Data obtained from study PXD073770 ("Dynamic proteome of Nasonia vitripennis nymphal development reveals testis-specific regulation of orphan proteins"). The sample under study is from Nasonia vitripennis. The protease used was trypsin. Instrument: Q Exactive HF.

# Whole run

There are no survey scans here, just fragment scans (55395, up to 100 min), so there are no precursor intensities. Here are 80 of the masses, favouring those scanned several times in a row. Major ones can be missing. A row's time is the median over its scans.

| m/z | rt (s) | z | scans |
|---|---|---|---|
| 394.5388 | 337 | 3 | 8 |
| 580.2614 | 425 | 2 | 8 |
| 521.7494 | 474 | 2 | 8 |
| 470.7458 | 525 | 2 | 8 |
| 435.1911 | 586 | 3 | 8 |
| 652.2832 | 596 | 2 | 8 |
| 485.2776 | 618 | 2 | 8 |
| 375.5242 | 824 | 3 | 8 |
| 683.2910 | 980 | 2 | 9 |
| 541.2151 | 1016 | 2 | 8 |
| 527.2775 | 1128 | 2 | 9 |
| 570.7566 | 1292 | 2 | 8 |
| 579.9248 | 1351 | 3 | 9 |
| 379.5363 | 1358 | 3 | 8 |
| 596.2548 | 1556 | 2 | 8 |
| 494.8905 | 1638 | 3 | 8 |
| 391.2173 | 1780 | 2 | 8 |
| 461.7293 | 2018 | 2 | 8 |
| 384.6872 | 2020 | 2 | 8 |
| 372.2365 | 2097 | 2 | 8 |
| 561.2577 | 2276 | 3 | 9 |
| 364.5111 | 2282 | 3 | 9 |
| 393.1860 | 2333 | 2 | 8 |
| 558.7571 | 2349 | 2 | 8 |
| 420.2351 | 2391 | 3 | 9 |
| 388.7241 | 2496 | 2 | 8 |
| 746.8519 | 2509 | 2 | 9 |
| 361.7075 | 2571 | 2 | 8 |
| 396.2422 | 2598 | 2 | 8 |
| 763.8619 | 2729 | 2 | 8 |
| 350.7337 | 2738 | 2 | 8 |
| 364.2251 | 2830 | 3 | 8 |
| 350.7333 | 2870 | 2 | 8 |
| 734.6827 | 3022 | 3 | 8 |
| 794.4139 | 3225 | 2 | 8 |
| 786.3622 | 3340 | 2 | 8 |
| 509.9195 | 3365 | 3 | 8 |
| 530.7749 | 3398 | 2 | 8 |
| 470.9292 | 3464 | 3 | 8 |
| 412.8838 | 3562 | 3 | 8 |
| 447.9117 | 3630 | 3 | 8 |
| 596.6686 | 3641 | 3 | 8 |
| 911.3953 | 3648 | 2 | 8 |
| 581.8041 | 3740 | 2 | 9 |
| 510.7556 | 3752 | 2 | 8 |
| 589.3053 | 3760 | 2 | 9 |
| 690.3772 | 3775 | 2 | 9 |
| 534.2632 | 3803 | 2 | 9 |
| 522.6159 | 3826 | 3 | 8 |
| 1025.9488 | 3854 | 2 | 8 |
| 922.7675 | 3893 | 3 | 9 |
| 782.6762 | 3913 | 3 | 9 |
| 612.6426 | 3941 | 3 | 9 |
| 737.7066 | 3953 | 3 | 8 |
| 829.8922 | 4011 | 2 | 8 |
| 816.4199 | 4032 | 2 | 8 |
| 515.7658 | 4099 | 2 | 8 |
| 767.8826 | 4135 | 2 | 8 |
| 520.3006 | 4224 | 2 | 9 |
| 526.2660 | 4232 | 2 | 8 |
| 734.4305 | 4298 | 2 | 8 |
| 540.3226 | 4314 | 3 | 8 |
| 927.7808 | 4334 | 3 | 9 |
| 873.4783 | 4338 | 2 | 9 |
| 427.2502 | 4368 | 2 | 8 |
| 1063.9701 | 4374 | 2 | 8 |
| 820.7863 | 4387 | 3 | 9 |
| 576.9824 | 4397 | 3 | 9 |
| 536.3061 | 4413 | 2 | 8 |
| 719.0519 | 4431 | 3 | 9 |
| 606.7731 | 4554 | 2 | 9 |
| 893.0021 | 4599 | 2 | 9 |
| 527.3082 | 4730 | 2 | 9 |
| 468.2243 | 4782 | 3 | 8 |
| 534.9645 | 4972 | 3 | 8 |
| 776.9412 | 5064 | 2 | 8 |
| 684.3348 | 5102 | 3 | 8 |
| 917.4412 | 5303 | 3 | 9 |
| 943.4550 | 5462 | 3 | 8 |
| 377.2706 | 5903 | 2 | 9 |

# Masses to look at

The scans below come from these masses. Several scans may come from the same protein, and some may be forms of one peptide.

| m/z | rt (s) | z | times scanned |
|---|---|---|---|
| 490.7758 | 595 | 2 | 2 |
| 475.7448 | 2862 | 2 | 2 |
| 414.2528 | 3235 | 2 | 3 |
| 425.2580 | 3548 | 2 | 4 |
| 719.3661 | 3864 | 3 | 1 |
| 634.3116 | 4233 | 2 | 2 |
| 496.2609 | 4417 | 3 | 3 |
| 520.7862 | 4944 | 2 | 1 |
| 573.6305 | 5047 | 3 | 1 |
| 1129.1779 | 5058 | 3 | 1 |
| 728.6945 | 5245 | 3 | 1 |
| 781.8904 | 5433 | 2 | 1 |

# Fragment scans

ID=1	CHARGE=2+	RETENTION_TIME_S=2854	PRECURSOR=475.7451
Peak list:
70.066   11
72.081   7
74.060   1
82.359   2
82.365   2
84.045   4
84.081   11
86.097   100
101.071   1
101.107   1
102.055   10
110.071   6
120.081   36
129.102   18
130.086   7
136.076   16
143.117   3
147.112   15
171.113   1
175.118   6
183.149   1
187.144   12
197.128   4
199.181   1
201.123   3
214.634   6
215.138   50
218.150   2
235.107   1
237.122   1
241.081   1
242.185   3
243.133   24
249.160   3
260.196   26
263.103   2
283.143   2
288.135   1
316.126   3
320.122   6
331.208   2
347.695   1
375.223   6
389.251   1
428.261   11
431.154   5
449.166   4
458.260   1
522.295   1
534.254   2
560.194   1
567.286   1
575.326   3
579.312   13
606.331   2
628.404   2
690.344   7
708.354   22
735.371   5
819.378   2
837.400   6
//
What each peak is: [(84.045, "Imm-E-H2O"), (84.081, "Imm-K-NH3"), (86.097, "Imm-L/I"), (101.107, "Imm-K"), (102.055, "Imm-E"), (120.081, "Imm-F"), (129.102, "y1-H2O+"), (130.086, "y1-NH3+"), (147.112, "y1+"), (215.138, "a2+"), (235.107, "int. FD-CO"), (242.185, "y2-H2O+"), (243.133, "b2+"), (260.196, "y2+"), (263.103, "int. FD"), (320.122, "int. GFD"), (375.223, "y3+"), (449.166, "int. EGFD"), (522.295, "y4+"), (579.312, "y5+"), (690.344, "y6-H2O+"), (708.354, "y6+"), (819.378, "y7-H2O+"), (837.400, "y7+")]
Top candidate: LEEGFDLK
Posterior probability: 99%
Source protein: Uncharacterized protein (A0A7M7TCT7)

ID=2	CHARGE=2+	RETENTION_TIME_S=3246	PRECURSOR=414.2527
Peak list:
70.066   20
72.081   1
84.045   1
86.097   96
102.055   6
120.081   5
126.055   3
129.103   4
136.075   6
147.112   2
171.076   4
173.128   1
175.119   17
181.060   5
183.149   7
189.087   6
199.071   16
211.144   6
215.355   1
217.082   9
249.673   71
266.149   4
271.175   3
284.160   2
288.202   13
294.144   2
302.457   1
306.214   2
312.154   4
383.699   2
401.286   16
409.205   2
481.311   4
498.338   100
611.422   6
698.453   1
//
What each peak is: [(70.066, "Imm-P"), (84.045, "Imm-E-H2O"), (86.097, "Imm-L/I"), (102.055, "a1+"), (175.119, "y1+"), (183.149, "int. LP-CO"), (189.087, "a2+"), (199.071, "b2-H2O+"), (211.144, "int. LP"), (217.082, "b2+"), (249.673, "y4++"), (271.175, "y2-NH3+"), (288.202, "y2+"), (306.214, "y5++"), (312.154, "b3-H2O+"), (401.286, "y3+"), (409.205, "b4-H2O+"), (481.311, "y4-NH3+"), (498.338, "y4+"), (611.422, "y5+"), (698.453, "y6+")]
Top candidate: ESLPLLR
Posterior probability: 99%
Source protein: Uncharacterized protein (A0A7M7TCT7)

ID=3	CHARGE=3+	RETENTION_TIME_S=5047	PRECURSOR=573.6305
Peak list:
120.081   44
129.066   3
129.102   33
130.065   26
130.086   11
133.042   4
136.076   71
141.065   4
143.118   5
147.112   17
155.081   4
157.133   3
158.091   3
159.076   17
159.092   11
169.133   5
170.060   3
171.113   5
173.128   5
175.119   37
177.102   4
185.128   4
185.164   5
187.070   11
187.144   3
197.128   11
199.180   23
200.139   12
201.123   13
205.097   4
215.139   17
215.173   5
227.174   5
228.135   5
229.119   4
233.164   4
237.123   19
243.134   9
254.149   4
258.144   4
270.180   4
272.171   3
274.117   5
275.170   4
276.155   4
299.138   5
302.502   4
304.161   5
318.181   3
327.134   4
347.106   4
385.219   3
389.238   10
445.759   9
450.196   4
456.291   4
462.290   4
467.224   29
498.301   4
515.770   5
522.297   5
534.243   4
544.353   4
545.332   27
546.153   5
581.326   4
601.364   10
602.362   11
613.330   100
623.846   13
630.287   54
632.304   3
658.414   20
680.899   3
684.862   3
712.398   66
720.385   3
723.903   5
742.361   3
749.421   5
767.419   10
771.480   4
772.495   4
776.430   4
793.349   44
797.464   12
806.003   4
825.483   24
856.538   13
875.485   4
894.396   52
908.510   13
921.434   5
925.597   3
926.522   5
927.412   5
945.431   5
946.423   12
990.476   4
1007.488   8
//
What each peak is: [(136.076, "Imm-Y"), (158.091, "y1-NH3+"), (175.119, "y1+"), (187.144, "int. LT-CO"), (197.128, "int. LT-H2O"), (199.180, "int. LL-CO"), (201.123, "int. DL-CO"), (215.139, "int. LT"), (227.174, "int. LL"), (229.119, "int. DL"), (299.138, "int. YY-CO"), (304.161, "y2+"), (327.134, "int. YY"), (385.219, "b3+"), (450.196, "y3-NH3+"), (467.224, "y3+"), (498.301, "b4+"), (613.330, "b5+"), (630.287, "y4+"), (712.398, "b6+"), (793.349, "y5+"), (825.483, "b7+"), (894.396, "y6+"), (926.522, "b8+"), (1007.488, "y7+")]
Top candidate: RDLLDVLTYYYER
Posterior probability: 99%
Source protein: Uncharacterized protein (A0A7M7TCT7)
Likely also present: ELKDIC[+57.0215]ADILGVLEK, 3+, precursor 572.65. Ions: y1+ 147.112, b2+ 243.134, y2+ 276.155, y3+ 389.238, y5+ 545.332, y6+ 658.414, b8+ 945.431

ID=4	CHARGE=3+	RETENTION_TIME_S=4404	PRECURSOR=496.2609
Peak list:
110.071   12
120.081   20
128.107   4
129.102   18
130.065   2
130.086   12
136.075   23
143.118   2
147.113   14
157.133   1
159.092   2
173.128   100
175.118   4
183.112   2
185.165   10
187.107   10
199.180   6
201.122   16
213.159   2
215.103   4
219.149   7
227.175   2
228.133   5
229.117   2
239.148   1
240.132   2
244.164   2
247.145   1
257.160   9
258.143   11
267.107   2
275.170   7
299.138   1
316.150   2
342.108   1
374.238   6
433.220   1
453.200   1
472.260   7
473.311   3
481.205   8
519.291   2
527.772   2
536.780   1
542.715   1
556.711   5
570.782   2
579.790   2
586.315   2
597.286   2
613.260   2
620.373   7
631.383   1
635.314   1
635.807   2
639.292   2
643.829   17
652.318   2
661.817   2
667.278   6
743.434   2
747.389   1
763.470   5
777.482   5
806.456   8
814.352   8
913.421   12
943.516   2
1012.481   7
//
What each peak is: [(110.071, "Imm-H"), (120.081, "Imm-F"), (129.102, "y1-H2O+"), (130.086, "y1-NH3+"), (147.113, "y1+"), (159.092, "Imm-W"), (173.128, "a2+"), (183.112, "b2-H2O+"), (187.107, "int. DV-CO"), (201.122, "b2+"), (215.103, "int. DV"), (219.149, "int. FV-CO"), (228.133, "int. VQ"), (229.117, "int. LD"), (247.145, "int. FV"), (257.160, "y2-H2O+"), (258.143, "y2-NH3+"), (267.107, "int. EH"), (275.170, "y2+"), (316.150, "b3+"), (374.238, "y3+"), (433.220, "int. WFV"), (472.260, "y7++"), (473.311, "y4+"), (481.205, "int. DVEH"), (527.772, "y8-H2O++"), (536.780, "y8++"), (586.315, "y9++"), (620.373, "y5+"), (635.314, "y10-NH3++"), (643.829, "y10++"), (806.456, "y6+"), (943.516, "y7+")]
Top candidate: SLDVEHWFVVQK
Posterior probability: 99%
Source protein: Uncharacterized protein (A0A7M7TCT7)

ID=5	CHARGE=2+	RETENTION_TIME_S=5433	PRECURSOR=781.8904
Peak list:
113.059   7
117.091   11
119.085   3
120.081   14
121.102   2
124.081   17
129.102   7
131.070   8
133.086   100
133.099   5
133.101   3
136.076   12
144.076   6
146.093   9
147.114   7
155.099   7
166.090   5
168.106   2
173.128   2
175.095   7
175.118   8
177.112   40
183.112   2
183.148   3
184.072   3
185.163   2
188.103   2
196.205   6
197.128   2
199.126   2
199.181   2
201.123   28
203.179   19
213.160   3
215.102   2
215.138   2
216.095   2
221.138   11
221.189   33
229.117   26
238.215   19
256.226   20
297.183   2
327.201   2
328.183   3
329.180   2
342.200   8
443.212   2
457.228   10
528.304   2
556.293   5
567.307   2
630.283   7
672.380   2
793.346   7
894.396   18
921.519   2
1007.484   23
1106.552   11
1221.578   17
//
Against scan 3, the neutral mass is about 156.10 Da lighter. Shared peaks include scan 3's y1+, y4+, y5+, y6+ and y7+. Shifted by that mass: that scan's b3+ to 229.117 (b2+ here), b4+ to 342.200 (b3+ here), b5+ to 457.228 (b4+ here), b6+ to 556.293 (b5+ here).
What each peak is: [(136.076, "Imm-Y"), (175.118, "y1+"), (201.123, "a2+"), (229.117, "b2+"), (328.183, "int. LDV"), (342.200, "b3+"), (457.228, "b4+"), (528.304, "a5+"), (556.293, "b5+"), (630.283, "y4+"), (793.346, "y5+"), (894.396, "y6+"), (1007.484, "y7+"), (1106.552, "y8+"), (1221.578, "y9+")]
Top candidate: DLLDVLTYYYER
Posterior probability: 99%
Source protein: Uncharacterized protein (A0A7M7TCT7)

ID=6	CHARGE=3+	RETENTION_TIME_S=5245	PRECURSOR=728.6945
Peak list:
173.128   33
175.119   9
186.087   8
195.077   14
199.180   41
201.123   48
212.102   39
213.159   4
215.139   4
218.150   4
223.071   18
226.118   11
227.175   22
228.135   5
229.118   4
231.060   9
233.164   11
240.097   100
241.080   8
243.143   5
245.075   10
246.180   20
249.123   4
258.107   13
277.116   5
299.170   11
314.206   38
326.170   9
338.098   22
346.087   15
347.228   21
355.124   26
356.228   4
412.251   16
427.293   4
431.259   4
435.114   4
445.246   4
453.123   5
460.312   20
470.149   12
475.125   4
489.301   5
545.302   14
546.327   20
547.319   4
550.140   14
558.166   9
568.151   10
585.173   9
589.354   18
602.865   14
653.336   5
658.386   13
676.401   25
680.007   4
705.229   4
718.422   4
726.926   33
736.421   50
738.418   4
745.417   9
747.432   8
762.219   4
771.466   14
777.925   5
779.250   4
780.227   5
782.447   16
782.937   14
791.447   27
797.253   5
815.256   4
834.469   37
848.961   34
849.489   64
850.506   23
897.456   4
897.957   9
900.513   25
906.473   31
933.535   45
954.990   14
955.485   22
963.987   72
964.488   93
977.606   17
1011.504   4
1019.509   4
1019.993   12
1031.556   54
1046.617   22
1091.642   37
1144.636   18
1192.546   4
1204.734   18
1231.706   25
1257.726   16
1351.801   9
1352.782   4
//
What each peak is: none made
Top candidate: none found

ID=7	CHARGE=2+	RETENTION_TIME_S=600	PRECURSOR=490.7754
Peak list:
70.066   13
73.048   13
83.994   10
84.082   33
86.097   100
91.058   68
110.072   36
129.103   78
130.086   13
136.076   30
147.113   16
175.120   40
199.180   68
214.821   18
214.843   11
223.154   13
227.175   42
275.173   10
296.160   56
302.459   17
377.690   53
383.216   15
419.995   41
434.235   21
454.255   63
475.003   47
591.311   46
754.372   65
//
What each peak is: [(86.097, "Imm-L/I"), (110.072, "Imm-H"), (136.076, "Imm-Y"), (175.120, "y1+"), (199.180, "a2+"), (227.175, "b2+"), (296.160, "y5++"), (377.690, "y6++"), (383.216, "y3+"), (434.235, "y7++"), (454.255, "y4+"), (591.311, "y5+"), (754.372, "y6+")]
Top candidate: IIYHAHAR
Posterior probability: 99%
Source protein: Uncharacterized protein (A0A7M7TCT7)

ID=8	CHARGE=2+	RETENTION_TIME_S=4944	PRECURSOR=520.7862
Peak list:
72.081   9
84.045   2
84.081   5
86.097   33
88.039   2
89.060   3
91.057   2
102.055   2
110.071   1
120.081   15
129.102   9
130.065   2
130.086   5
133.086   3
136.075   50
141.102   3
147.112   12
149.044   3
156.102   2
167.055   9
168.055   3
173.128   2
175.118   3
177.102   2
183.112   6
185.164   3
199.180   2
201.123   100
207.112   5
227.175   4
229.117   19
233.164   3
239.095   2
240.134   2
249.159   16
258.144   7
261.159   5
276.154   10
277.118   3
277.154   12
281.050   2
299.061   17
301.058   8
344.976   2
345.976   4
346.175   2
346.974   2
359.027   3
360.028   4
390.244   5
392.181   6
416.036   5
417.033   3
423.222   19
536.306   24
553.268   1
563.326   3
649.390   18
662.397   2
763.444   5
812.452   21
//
What each peak is: [(84.045, "Imm-E-H2O"), (84.081, "Imm-K-NH3"), (86.097, "Imm-L/I"), (88.039, "a1+"), (102.055, "Imm-E"), (120.081, "Imm-F"), (129.102, "y1-H2O+"), (130.086, "y1-NH3+"), (136.075, "Imm-Y"), (147.112, "y1+"), (199.180, "int. IL-CO"), (201.123, "a2+"), (227.175, "int. IL"), (229.117, "b2+"), (233.164, "int. LF-CO"), (249.159, "int. LY-CO"), (258.144, "y2-H2O+"), (261.159, "int. LF"), (276.154, "y2+"), (277.118, "int. FE"), (277.154, "int. LY"), (392.181, "b3+"), (423.222, "y3+"), (536.306, "y4+"), (649.390, "y5+"), (812.452, "y6+")]
Top candidate: DLYILFEK
Posterior probability: 99%
Source protein: Uncharacterized protein (A0A7M7TCT7)

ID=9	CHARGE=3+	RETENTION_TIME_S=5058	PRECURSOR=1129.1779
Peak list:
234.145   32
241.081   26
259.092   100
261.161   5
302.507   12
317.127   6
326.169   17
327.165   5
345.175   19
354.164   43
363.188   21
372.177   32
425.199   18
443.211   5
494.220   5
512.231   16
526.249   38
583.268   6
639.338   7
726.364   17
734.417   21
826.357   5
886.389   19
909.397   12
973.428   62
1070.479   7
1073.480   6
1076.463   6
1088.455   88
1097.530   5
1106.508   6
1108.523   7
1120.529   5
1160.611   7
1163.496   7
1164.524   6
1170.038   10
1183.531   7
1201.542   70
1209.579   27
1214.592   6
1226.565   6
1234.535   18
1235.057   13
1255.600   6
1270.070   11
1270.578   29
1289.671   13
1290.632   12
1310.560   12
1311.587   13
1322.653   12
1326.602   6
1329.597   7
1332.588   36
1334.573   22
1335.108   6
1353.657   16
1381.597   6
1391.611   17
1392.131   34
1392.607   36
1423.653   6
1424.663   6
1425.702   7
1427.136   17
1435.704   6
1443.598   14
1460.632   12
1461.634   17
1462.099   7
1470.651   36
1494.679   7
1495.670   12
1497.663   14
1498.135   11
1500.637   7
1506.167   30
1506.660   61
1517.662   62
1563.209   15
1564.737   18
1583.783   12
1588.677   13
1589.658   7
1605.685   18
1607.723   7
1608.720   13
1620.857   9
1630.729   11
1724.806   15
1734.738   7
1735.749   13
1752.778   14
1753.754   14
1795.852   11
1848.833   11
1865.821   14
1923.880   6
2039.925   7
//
What each peak is: [(234.145, "y2+"), (241.081, "b2-H2O+"), (259.092, "b2+"), (261.161, "int. FI"), (317.127, "int. GQM"), (345.175, "y3-H2O+"), (354.164, "b3-H2O+"), (363.188, "y3+"), (372.177, "b3+"), (425.199, "b4-H2O+"), (443.211, "b4+"), (512.231, "b5-H2O+"), (526.249, "y4+"), (583.268, "b6-H2O+"), (639.338, "y5+"), (726.364, "y6+"), (826.357, "b8-H2O+"), (886.389, "y7+"), (973.428, "y8+"), (1088.455, "y9+"), (1170.038, "y19++"), (1183.531, "y10-H2O+"), (1201.542, "y10+"), (1234.535, "y20++"), (1270.070, "y21++"), (1270.578, "y21++ 13C"), (1311.587, "b12-H2O+"), (1329.597, "b12+"), (1332.588, "y11+"), (1334.573, "y22++"), (1391.611, "y23++"), (1427.136, "y24++"), (1443.598, "y12-NH3+"), (1460.632, "y12+"), (1461.634, "y25-H2O++"), (1470.651, "y25++"), (1497.663, "y26-NH3++"), (1500.637, "y13-NH3+"), (1506.167, "y26++"), (1506.660, "y26++ 13C"), (1517.662, "y13+"), (1588.677, "b14-NH3+"), (1605.685, "b14+"), (1630.729, "y14+"), (1734.738, "b15-H2O+"), (1735.749, "b15-NH3+"), (1752.778, "b15+"), (1848.833, "b16-NH3+"), (1865.821, "b16+")]
Top candidate: EEIASANEAEERFEFIGQMIDSC[+57.0215]SLYESK picked at isotope +3
Posterior probability: 99%
Source protein: Uncharacterized protein (A0A7M7TCT7)

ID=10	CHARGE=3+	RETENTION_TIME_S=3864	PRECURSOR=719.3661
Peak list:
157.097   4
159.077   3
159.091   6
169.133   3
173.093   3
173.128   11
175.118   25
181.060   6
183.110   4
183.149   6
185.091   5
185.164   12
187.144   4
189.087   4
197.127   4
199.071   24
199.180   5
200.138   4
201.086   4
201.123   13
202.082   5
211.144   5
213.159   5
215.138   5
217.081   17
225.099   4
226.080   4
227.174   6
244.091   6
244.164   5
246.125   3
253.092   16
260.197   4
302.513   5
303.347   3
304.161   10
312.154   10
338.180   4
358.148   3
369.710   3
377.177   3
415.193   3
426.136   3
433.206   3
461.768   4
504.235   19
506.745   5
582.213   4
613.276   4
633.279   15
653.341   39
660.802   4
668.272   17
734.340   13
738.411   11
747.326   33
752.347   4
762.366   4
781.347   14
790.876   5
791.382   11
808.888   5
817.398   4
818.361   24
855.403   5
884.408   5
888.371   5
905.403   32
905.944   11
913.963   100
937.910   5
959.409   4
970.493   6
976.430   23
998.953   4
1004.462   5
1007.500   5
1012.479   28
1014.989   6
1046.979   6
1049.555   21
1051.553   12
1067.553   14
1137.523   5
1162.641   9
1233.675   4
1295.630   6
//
Against scan 2, the neutral mass is about 1328.59 Da heavier. Recurring here: that scan's b2+ and y1+. Moved by the same mass, divided by the ion's charge: scan 2's y4++ to 913.963 (y16++ here), y5++ to 970.493 (y17++ here).
What each peak is: [(159.077, "int. AS"), (173.093, "int. EA-CO"), (173.128, "int. SL-CO"), (175.118, "y1+"), (183.110, "int. SL-H2O"), (183.149, "int. LP-CO"), (189.087, "a2+"), (199.071, "b2-H2O+"), (199.180, "int. LL-CO"), (201.086, "int. EA"), (201.123, "int. SL"), (211.144, "int. LP"), (217.081, "b2+"), (226.080, "int. NE-H2O"), (227.174, "int. LL"), (244.091, "int. NE"), (304.161, "y2+"), (312.154, "b3-H2O+"), (415.193, "y3-H2O+"), (433.206, "y3+"), (504.235, "y4+"), (633.279, "y5+"), (738.411, "int. PLLREE"), (747.326, "y6+"), (752.347, "y13++"), (808.888, "y14++"), (818.361, "y7+"), (888.371, "y8-NH3+"), (905.403, "y8+"), (913.963, "y16++"), (959.409, "y9-NH3+"), (970.493, "y17++"), (976.430, "y9+"), (1049.555, "b9-H2O+"), (1067.553, "b9+"), (1162.641, "b10-H2O+"), (1233.675, "b11-H2O+")]
Top candidate: ESLPLLREEIASANEAEER
Posterior probability: 99%
Source protein: Uncharacterized protein (A0A7M7TCT7)

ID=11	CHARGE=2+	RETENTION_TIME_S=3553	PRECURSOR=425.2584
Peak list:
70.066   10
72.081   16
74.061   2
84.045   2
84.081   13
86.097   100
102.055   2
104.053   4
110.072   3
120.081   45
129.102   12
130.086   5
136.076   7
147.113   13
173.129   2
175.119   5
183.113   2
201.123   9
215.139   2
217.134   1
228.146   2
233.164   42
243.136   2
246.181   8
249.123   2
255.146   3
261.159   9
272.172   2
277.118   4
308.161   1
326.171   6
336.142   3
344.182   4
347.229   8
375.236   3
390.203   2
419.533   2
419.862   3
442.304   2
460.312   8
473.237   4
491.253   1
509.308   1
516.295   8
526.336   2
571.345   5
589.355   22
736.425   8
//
What each peak is: [(72.081, "Imm-V"), (74.061, "Imm-T"), (84.045, "Imm-E-H2O"), (84.081, "Imm-K-NH3"), (86.097, "Imm-L/I"), (102.055, "Imm-E"), (120.081, "Imm-F"), (129.102, "y1-H2O+"), (130.086, "y1-NH3+"), (147.113, "y1+"), (173.129, "int. TV-CO"), (183.113, "int. TV-H2O"), (201.123, "int. TV"), (215.139, "int. LT"), (233.164, "a2+"), (243.136, "int. EL"), (246.181, "y2+"), (249.123, "int. FE-CO"), (261.159, "b2+"), (277.118, "int. FE"), (326.171, "int. ELT-H2O"), (344.182, "int. ELT"), (347.229, "y3+"), (390.203, "b3+"), (442.304, "y4-H2O+"), (460.312, "y4+"), (491.253, "int. FELT"), (571.345, "y5-H2O+"), (589.355, "y5+"), (736.425, "y6+")]
Top candidate: LFELTVK
Posterior probability: 99%
Source protein: Uncharacterized protein (A0A7M7TCT7)

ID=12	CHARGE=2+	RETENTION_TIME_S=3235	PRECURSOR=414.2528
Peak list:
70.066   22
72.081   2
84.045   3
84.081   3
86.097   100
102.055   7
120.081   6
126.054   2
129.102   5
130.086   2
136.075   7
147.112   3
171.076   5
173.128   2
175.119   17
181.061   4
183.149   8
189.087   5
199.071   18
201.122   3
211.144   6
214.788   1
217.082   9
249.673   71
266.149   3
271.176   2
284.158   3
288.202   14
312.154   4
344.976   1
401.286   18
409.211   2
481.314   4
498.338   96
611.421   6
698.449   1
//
The same precursor as scan 2 and at about the same time. The peaks in common include that scan's b2+, y1+, y2+, y3+, y4+, y4++, y5+ and y6+.
What each peak is: [(70.066, "Imm-P"), (84.045, "Imm-E-H2O"), (86.097, "Imm-L/I"), (102.055, "a1+"), (173.128, "int. SL-CO"), (175.119, "y1+"), (183.149, "int. LP-CO"), (189.087, "a2+"), (199.071, "b2-H2O+"), (201.122, "int. SL"), (211.144, "int. LP"), (217.082, "b2+"), (249.673, "y4++"), (271.176, "y2-NH3+"), (288.202, "y2+"), (312.154, "b3-H2O+"), (401.286, "y3+"), (409.211, "b4-H2O+"), (481.314, "y4-NH3+"), (498.338, "y4+"), (611.421, "y5+"), (698.449, "y6+")]
Top candidate: ESLPLLR
Posterior probability: 99%
Source protein: Uncharacterized protein (A0A7M7TCT7)

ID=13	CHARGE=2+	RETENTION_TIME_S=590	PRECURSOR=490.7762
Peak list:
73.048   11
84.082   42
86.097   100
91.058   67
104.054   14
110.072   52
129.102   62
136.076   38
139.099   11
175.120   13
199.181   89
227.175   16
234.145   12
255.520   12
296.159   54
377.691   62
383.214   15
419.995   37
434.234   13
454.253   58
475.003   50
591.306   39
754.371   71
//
The same precursor as scan 7 and at about the same time. The peaks in common include scan 7's y1+, y3+, y4+, y5+, y5++, y6+, y6++ and y7++.
What each peak is: [(86.097, "Imm-L/I"), (110.072, "Imm-H"), (136.076, "Imm-Y"), (175.120, "y1+"), (199.181, "a2+"), (227.175, "b2+"), (296.159, "y5++"), (377.691, "y6++"), (383.214, "y3+"), (434.234, "y7++"), (454.253, "y4+"), (591.306, "y5+"), (754.371, "y6+")]
Top candidate: IIYHAHAR
Posterior probability: 99%
Source protein: Uncharacterized protein (A0A7M7TCT7)

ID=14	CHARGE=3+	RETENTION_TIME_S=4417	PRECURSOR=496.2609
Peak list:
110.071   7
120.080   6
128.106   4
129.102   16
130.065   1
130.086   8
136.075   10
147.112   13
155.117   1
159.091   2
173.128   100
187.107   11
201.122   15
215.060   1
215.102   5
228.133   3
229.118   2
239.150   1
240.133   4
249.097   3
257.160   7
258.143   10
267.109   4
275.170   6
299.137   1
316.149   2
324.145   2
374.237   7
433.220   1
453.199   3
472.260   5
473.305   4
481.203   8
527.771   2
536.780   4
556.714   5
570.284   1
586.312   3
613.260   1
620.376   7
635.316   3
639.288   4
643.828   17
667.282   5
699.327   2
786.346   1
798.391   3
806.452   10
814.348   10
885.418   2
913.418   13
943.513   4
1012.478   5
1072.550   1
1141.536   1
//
Same precursor as scan 4 and at about the same time. The peaks in common include that scan's y4+, y5+, y6+, y7+, y7++, y8++, y9++ and y10++.
What each peak is: [(110.071, "Imm-H"), (120.080, "Imm-F"), (129.102, "y1-H2O+"), (130.086, "y1-NH3+"), (147.112, "y1+"), (159.091, "Imm-W"), (173.128, "a2+"), (187.107, "int. DV-CO"), (201.122, "b2+"), (215.102, "int. DV"), (228.133, "int. VQ"), (229.118, "int. LD"), (249.097, "int. EH-H2O"), (257.160, "y2-H2O+"), (258.143, "y2-NH3+"), (267.109, "int. EH"), (275.170, "y2+"), (316.149, "b3+"), (324.145, "int. HW"), (374.237, "y3+"), (433.220, "int. WFV"), (472.260, "y7++"), (473.305, "y4+"), (481.203, "int. DVEH"), (527.771, "y8-H2O++"), (536.780, "y8++"), (586.312, "y9++"), (620.376, "y5+"), (635.316, "y10-NH3++"), (643.828, "y10++"), (806.452, "y6+"), (943.513, "y7+"), (1072.550, "y8+")]
Top candidate: SLDVEHWFVVQK
Posterior probability: 99%
Source protein: Uncharacterized protein (A0A7M7TCT7)

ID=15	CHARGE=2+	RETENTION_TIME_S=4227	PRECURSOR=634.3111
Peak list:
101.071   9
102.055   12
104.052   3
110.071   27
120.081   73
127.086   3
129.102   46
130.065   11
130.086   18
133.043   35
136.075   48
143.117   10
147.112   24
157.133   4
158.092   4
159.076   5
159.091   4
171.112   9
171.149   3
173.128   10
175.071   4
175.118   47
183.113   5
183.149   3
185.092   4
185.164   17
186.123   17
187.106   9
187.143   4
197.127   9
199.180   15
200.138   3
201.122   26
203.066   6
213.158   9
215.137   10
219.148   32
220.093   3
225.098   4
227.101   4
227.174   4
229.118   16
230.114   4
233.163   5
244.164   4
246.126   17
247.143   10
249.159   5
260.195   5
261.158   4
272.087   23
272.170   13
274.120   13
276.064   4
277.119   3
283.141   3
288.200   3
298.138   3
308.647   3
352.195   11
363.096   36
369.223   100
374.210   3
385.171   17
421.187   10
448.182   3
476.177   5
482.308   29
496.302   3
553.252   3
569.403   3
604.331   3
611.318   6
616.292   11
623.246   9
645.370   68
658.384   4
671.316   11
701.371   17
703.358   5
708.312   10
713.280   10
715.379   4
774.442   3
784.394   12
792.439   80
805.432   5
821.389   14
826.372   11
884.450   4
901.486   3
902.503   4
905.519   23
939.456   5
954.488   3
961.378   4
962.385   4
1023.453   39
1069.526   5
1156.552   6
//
What each peak is: [(120.081, "Imm-F"), (133.043, "Imm-C(cam)"), (136.075, "Imm-Y"), (158.092, "y1-NH3+"), (175.071, "a2+"), (175.118, "y1+"), (203.066, "b2+"), (233.163, "int. LF-CO"), (246.126, "int. C[+57.0215]L-CO"), (261.158, "int. LF"), (272.170, "y2+"), (274.120, "int. C[+57.0215]L"), (276.064, "int. DC[+57.0215]"), (352.195, "y3-NH3+"), (363.096, "b3+"), (369.223, "y3+"), (421.187, "int. C[+57.0215]LF"), (448.182, "a4+"), (476.177, "b4+"), (482.308, "y4+"), (623.246, "b5+"), (645.370, "y5+"), (792.439, "y6+"), (905.519, "y7+")]
Top candidate: SDC[+57.0215]LFYLPPR
Posterior probability: 99%
Source protein: Uncharacterized protein (A0A7M7TCT7)

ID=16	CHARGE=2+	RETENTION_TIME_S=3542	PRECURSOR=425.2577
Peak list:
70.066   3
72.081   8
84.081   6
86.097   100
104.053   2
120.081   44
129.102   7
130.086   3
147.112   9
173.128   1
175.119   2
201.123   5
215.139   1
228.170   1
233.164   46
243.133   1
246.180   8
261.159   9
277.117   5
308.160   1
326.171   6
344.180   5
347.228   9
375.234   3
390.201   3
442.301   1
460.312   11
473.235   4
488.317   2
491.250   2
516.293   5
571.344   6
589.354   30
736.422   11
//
Same precursor as scan 11 and at about the same time. Recurring here: that scan's b2+, b3+, y1+, y2+, y3+, y4+, y5+ and y6+.
What each peak is: [(72.081, "Imm-V"), (84.081, "Imm-K-NH3"), (86.097, "Imm-L/I"), (120.081, "Imm-F"), (129.102, "y1-H2O+"), (130.086, "y1-NH3+"), (147.112, "y1+"), (173.128, "int. TV-CO"), (201.123, "int. TV"), (215.139, "int. LT"), (228.170, "y2-H2O+"), (233.164, "a2+"), (243.133, "int. EL"), (246.180, "y2+"), (261.159, "b2+"), (277.117, "int. FE"), (326.171, "int. ELT-H2O"), (344.180, "int. ELT"), (347.228, "y3+"), (390.201, "b3+"), (442.301, "y4-H2O+"), (460.312, "y4+"), (491.250, "int. FELT"), (571.344, "y5-H2O+"), (589.354, "y5+"), (736.422, "y6+")]
Top candidate: LFELTVK
Posterior probability: 99%
Source protein: Uncharacterized protein (A0A7M7TCT7)

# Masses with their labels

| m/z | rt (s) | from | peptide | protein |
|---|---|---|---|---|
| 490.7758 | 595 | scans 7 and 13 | IIYHAHAR | Uncharacterized protein (A0A7M7TCT7) |
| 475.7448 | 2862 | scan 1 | LEEGFDLK | Uncharacterized protein (A0A7M7TCT7) |
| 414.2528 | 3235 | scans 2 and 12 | ESLPLLR | Uncharacterized protein (A0A7M7TCT7) |
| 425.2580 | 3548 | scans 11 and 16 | LFELTVK | Uncharacterized protein (A0A7M7TCT7) |
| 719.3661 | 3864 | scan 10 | ESLPLLREEIASANEAEER | Uncharacterized protein (A0A7M7TCT7) |
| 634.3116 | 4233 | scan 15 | SDC[+57.0215]LFYLPPR | Uncharacterized protein (A0A7M7TCT7) |
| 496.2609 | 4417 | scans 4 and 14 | SLDVEHWFVVQK | Uncharacterized protein (A0A7M7TCT7) |
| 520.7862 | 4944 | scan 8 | DLYILFEK | Uncharacterized protein (A0A7M7TCT7) |
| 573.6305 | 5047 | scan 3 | RDLLDVLTYYYER | Uncharacterized protein (A0A7M7TCT7) |
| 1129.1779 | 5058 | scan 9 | EEIASANEAEERFEFIGQMIDSC[+57.0215]SLYESK picked at isotope +3 | Uncharacterized protein (A0A7M7TCT7) |
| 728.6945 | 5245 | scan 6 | not assigned | - |
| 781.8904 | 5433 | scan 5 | DLLDVLTYYYER | Uncharacterized protein (A0A7M7TCT7) |

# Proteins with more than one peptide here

- Scans 1, 2, 3, 4, 5, 7, 8, 9, 10, 11, 12, 13, 14, 15 and 16: 11 peptides of Uncharacterized protein (A0A7M7TCT7). These scans cover residues 415-473, 479-514 and 553-559 of its 1246 residues.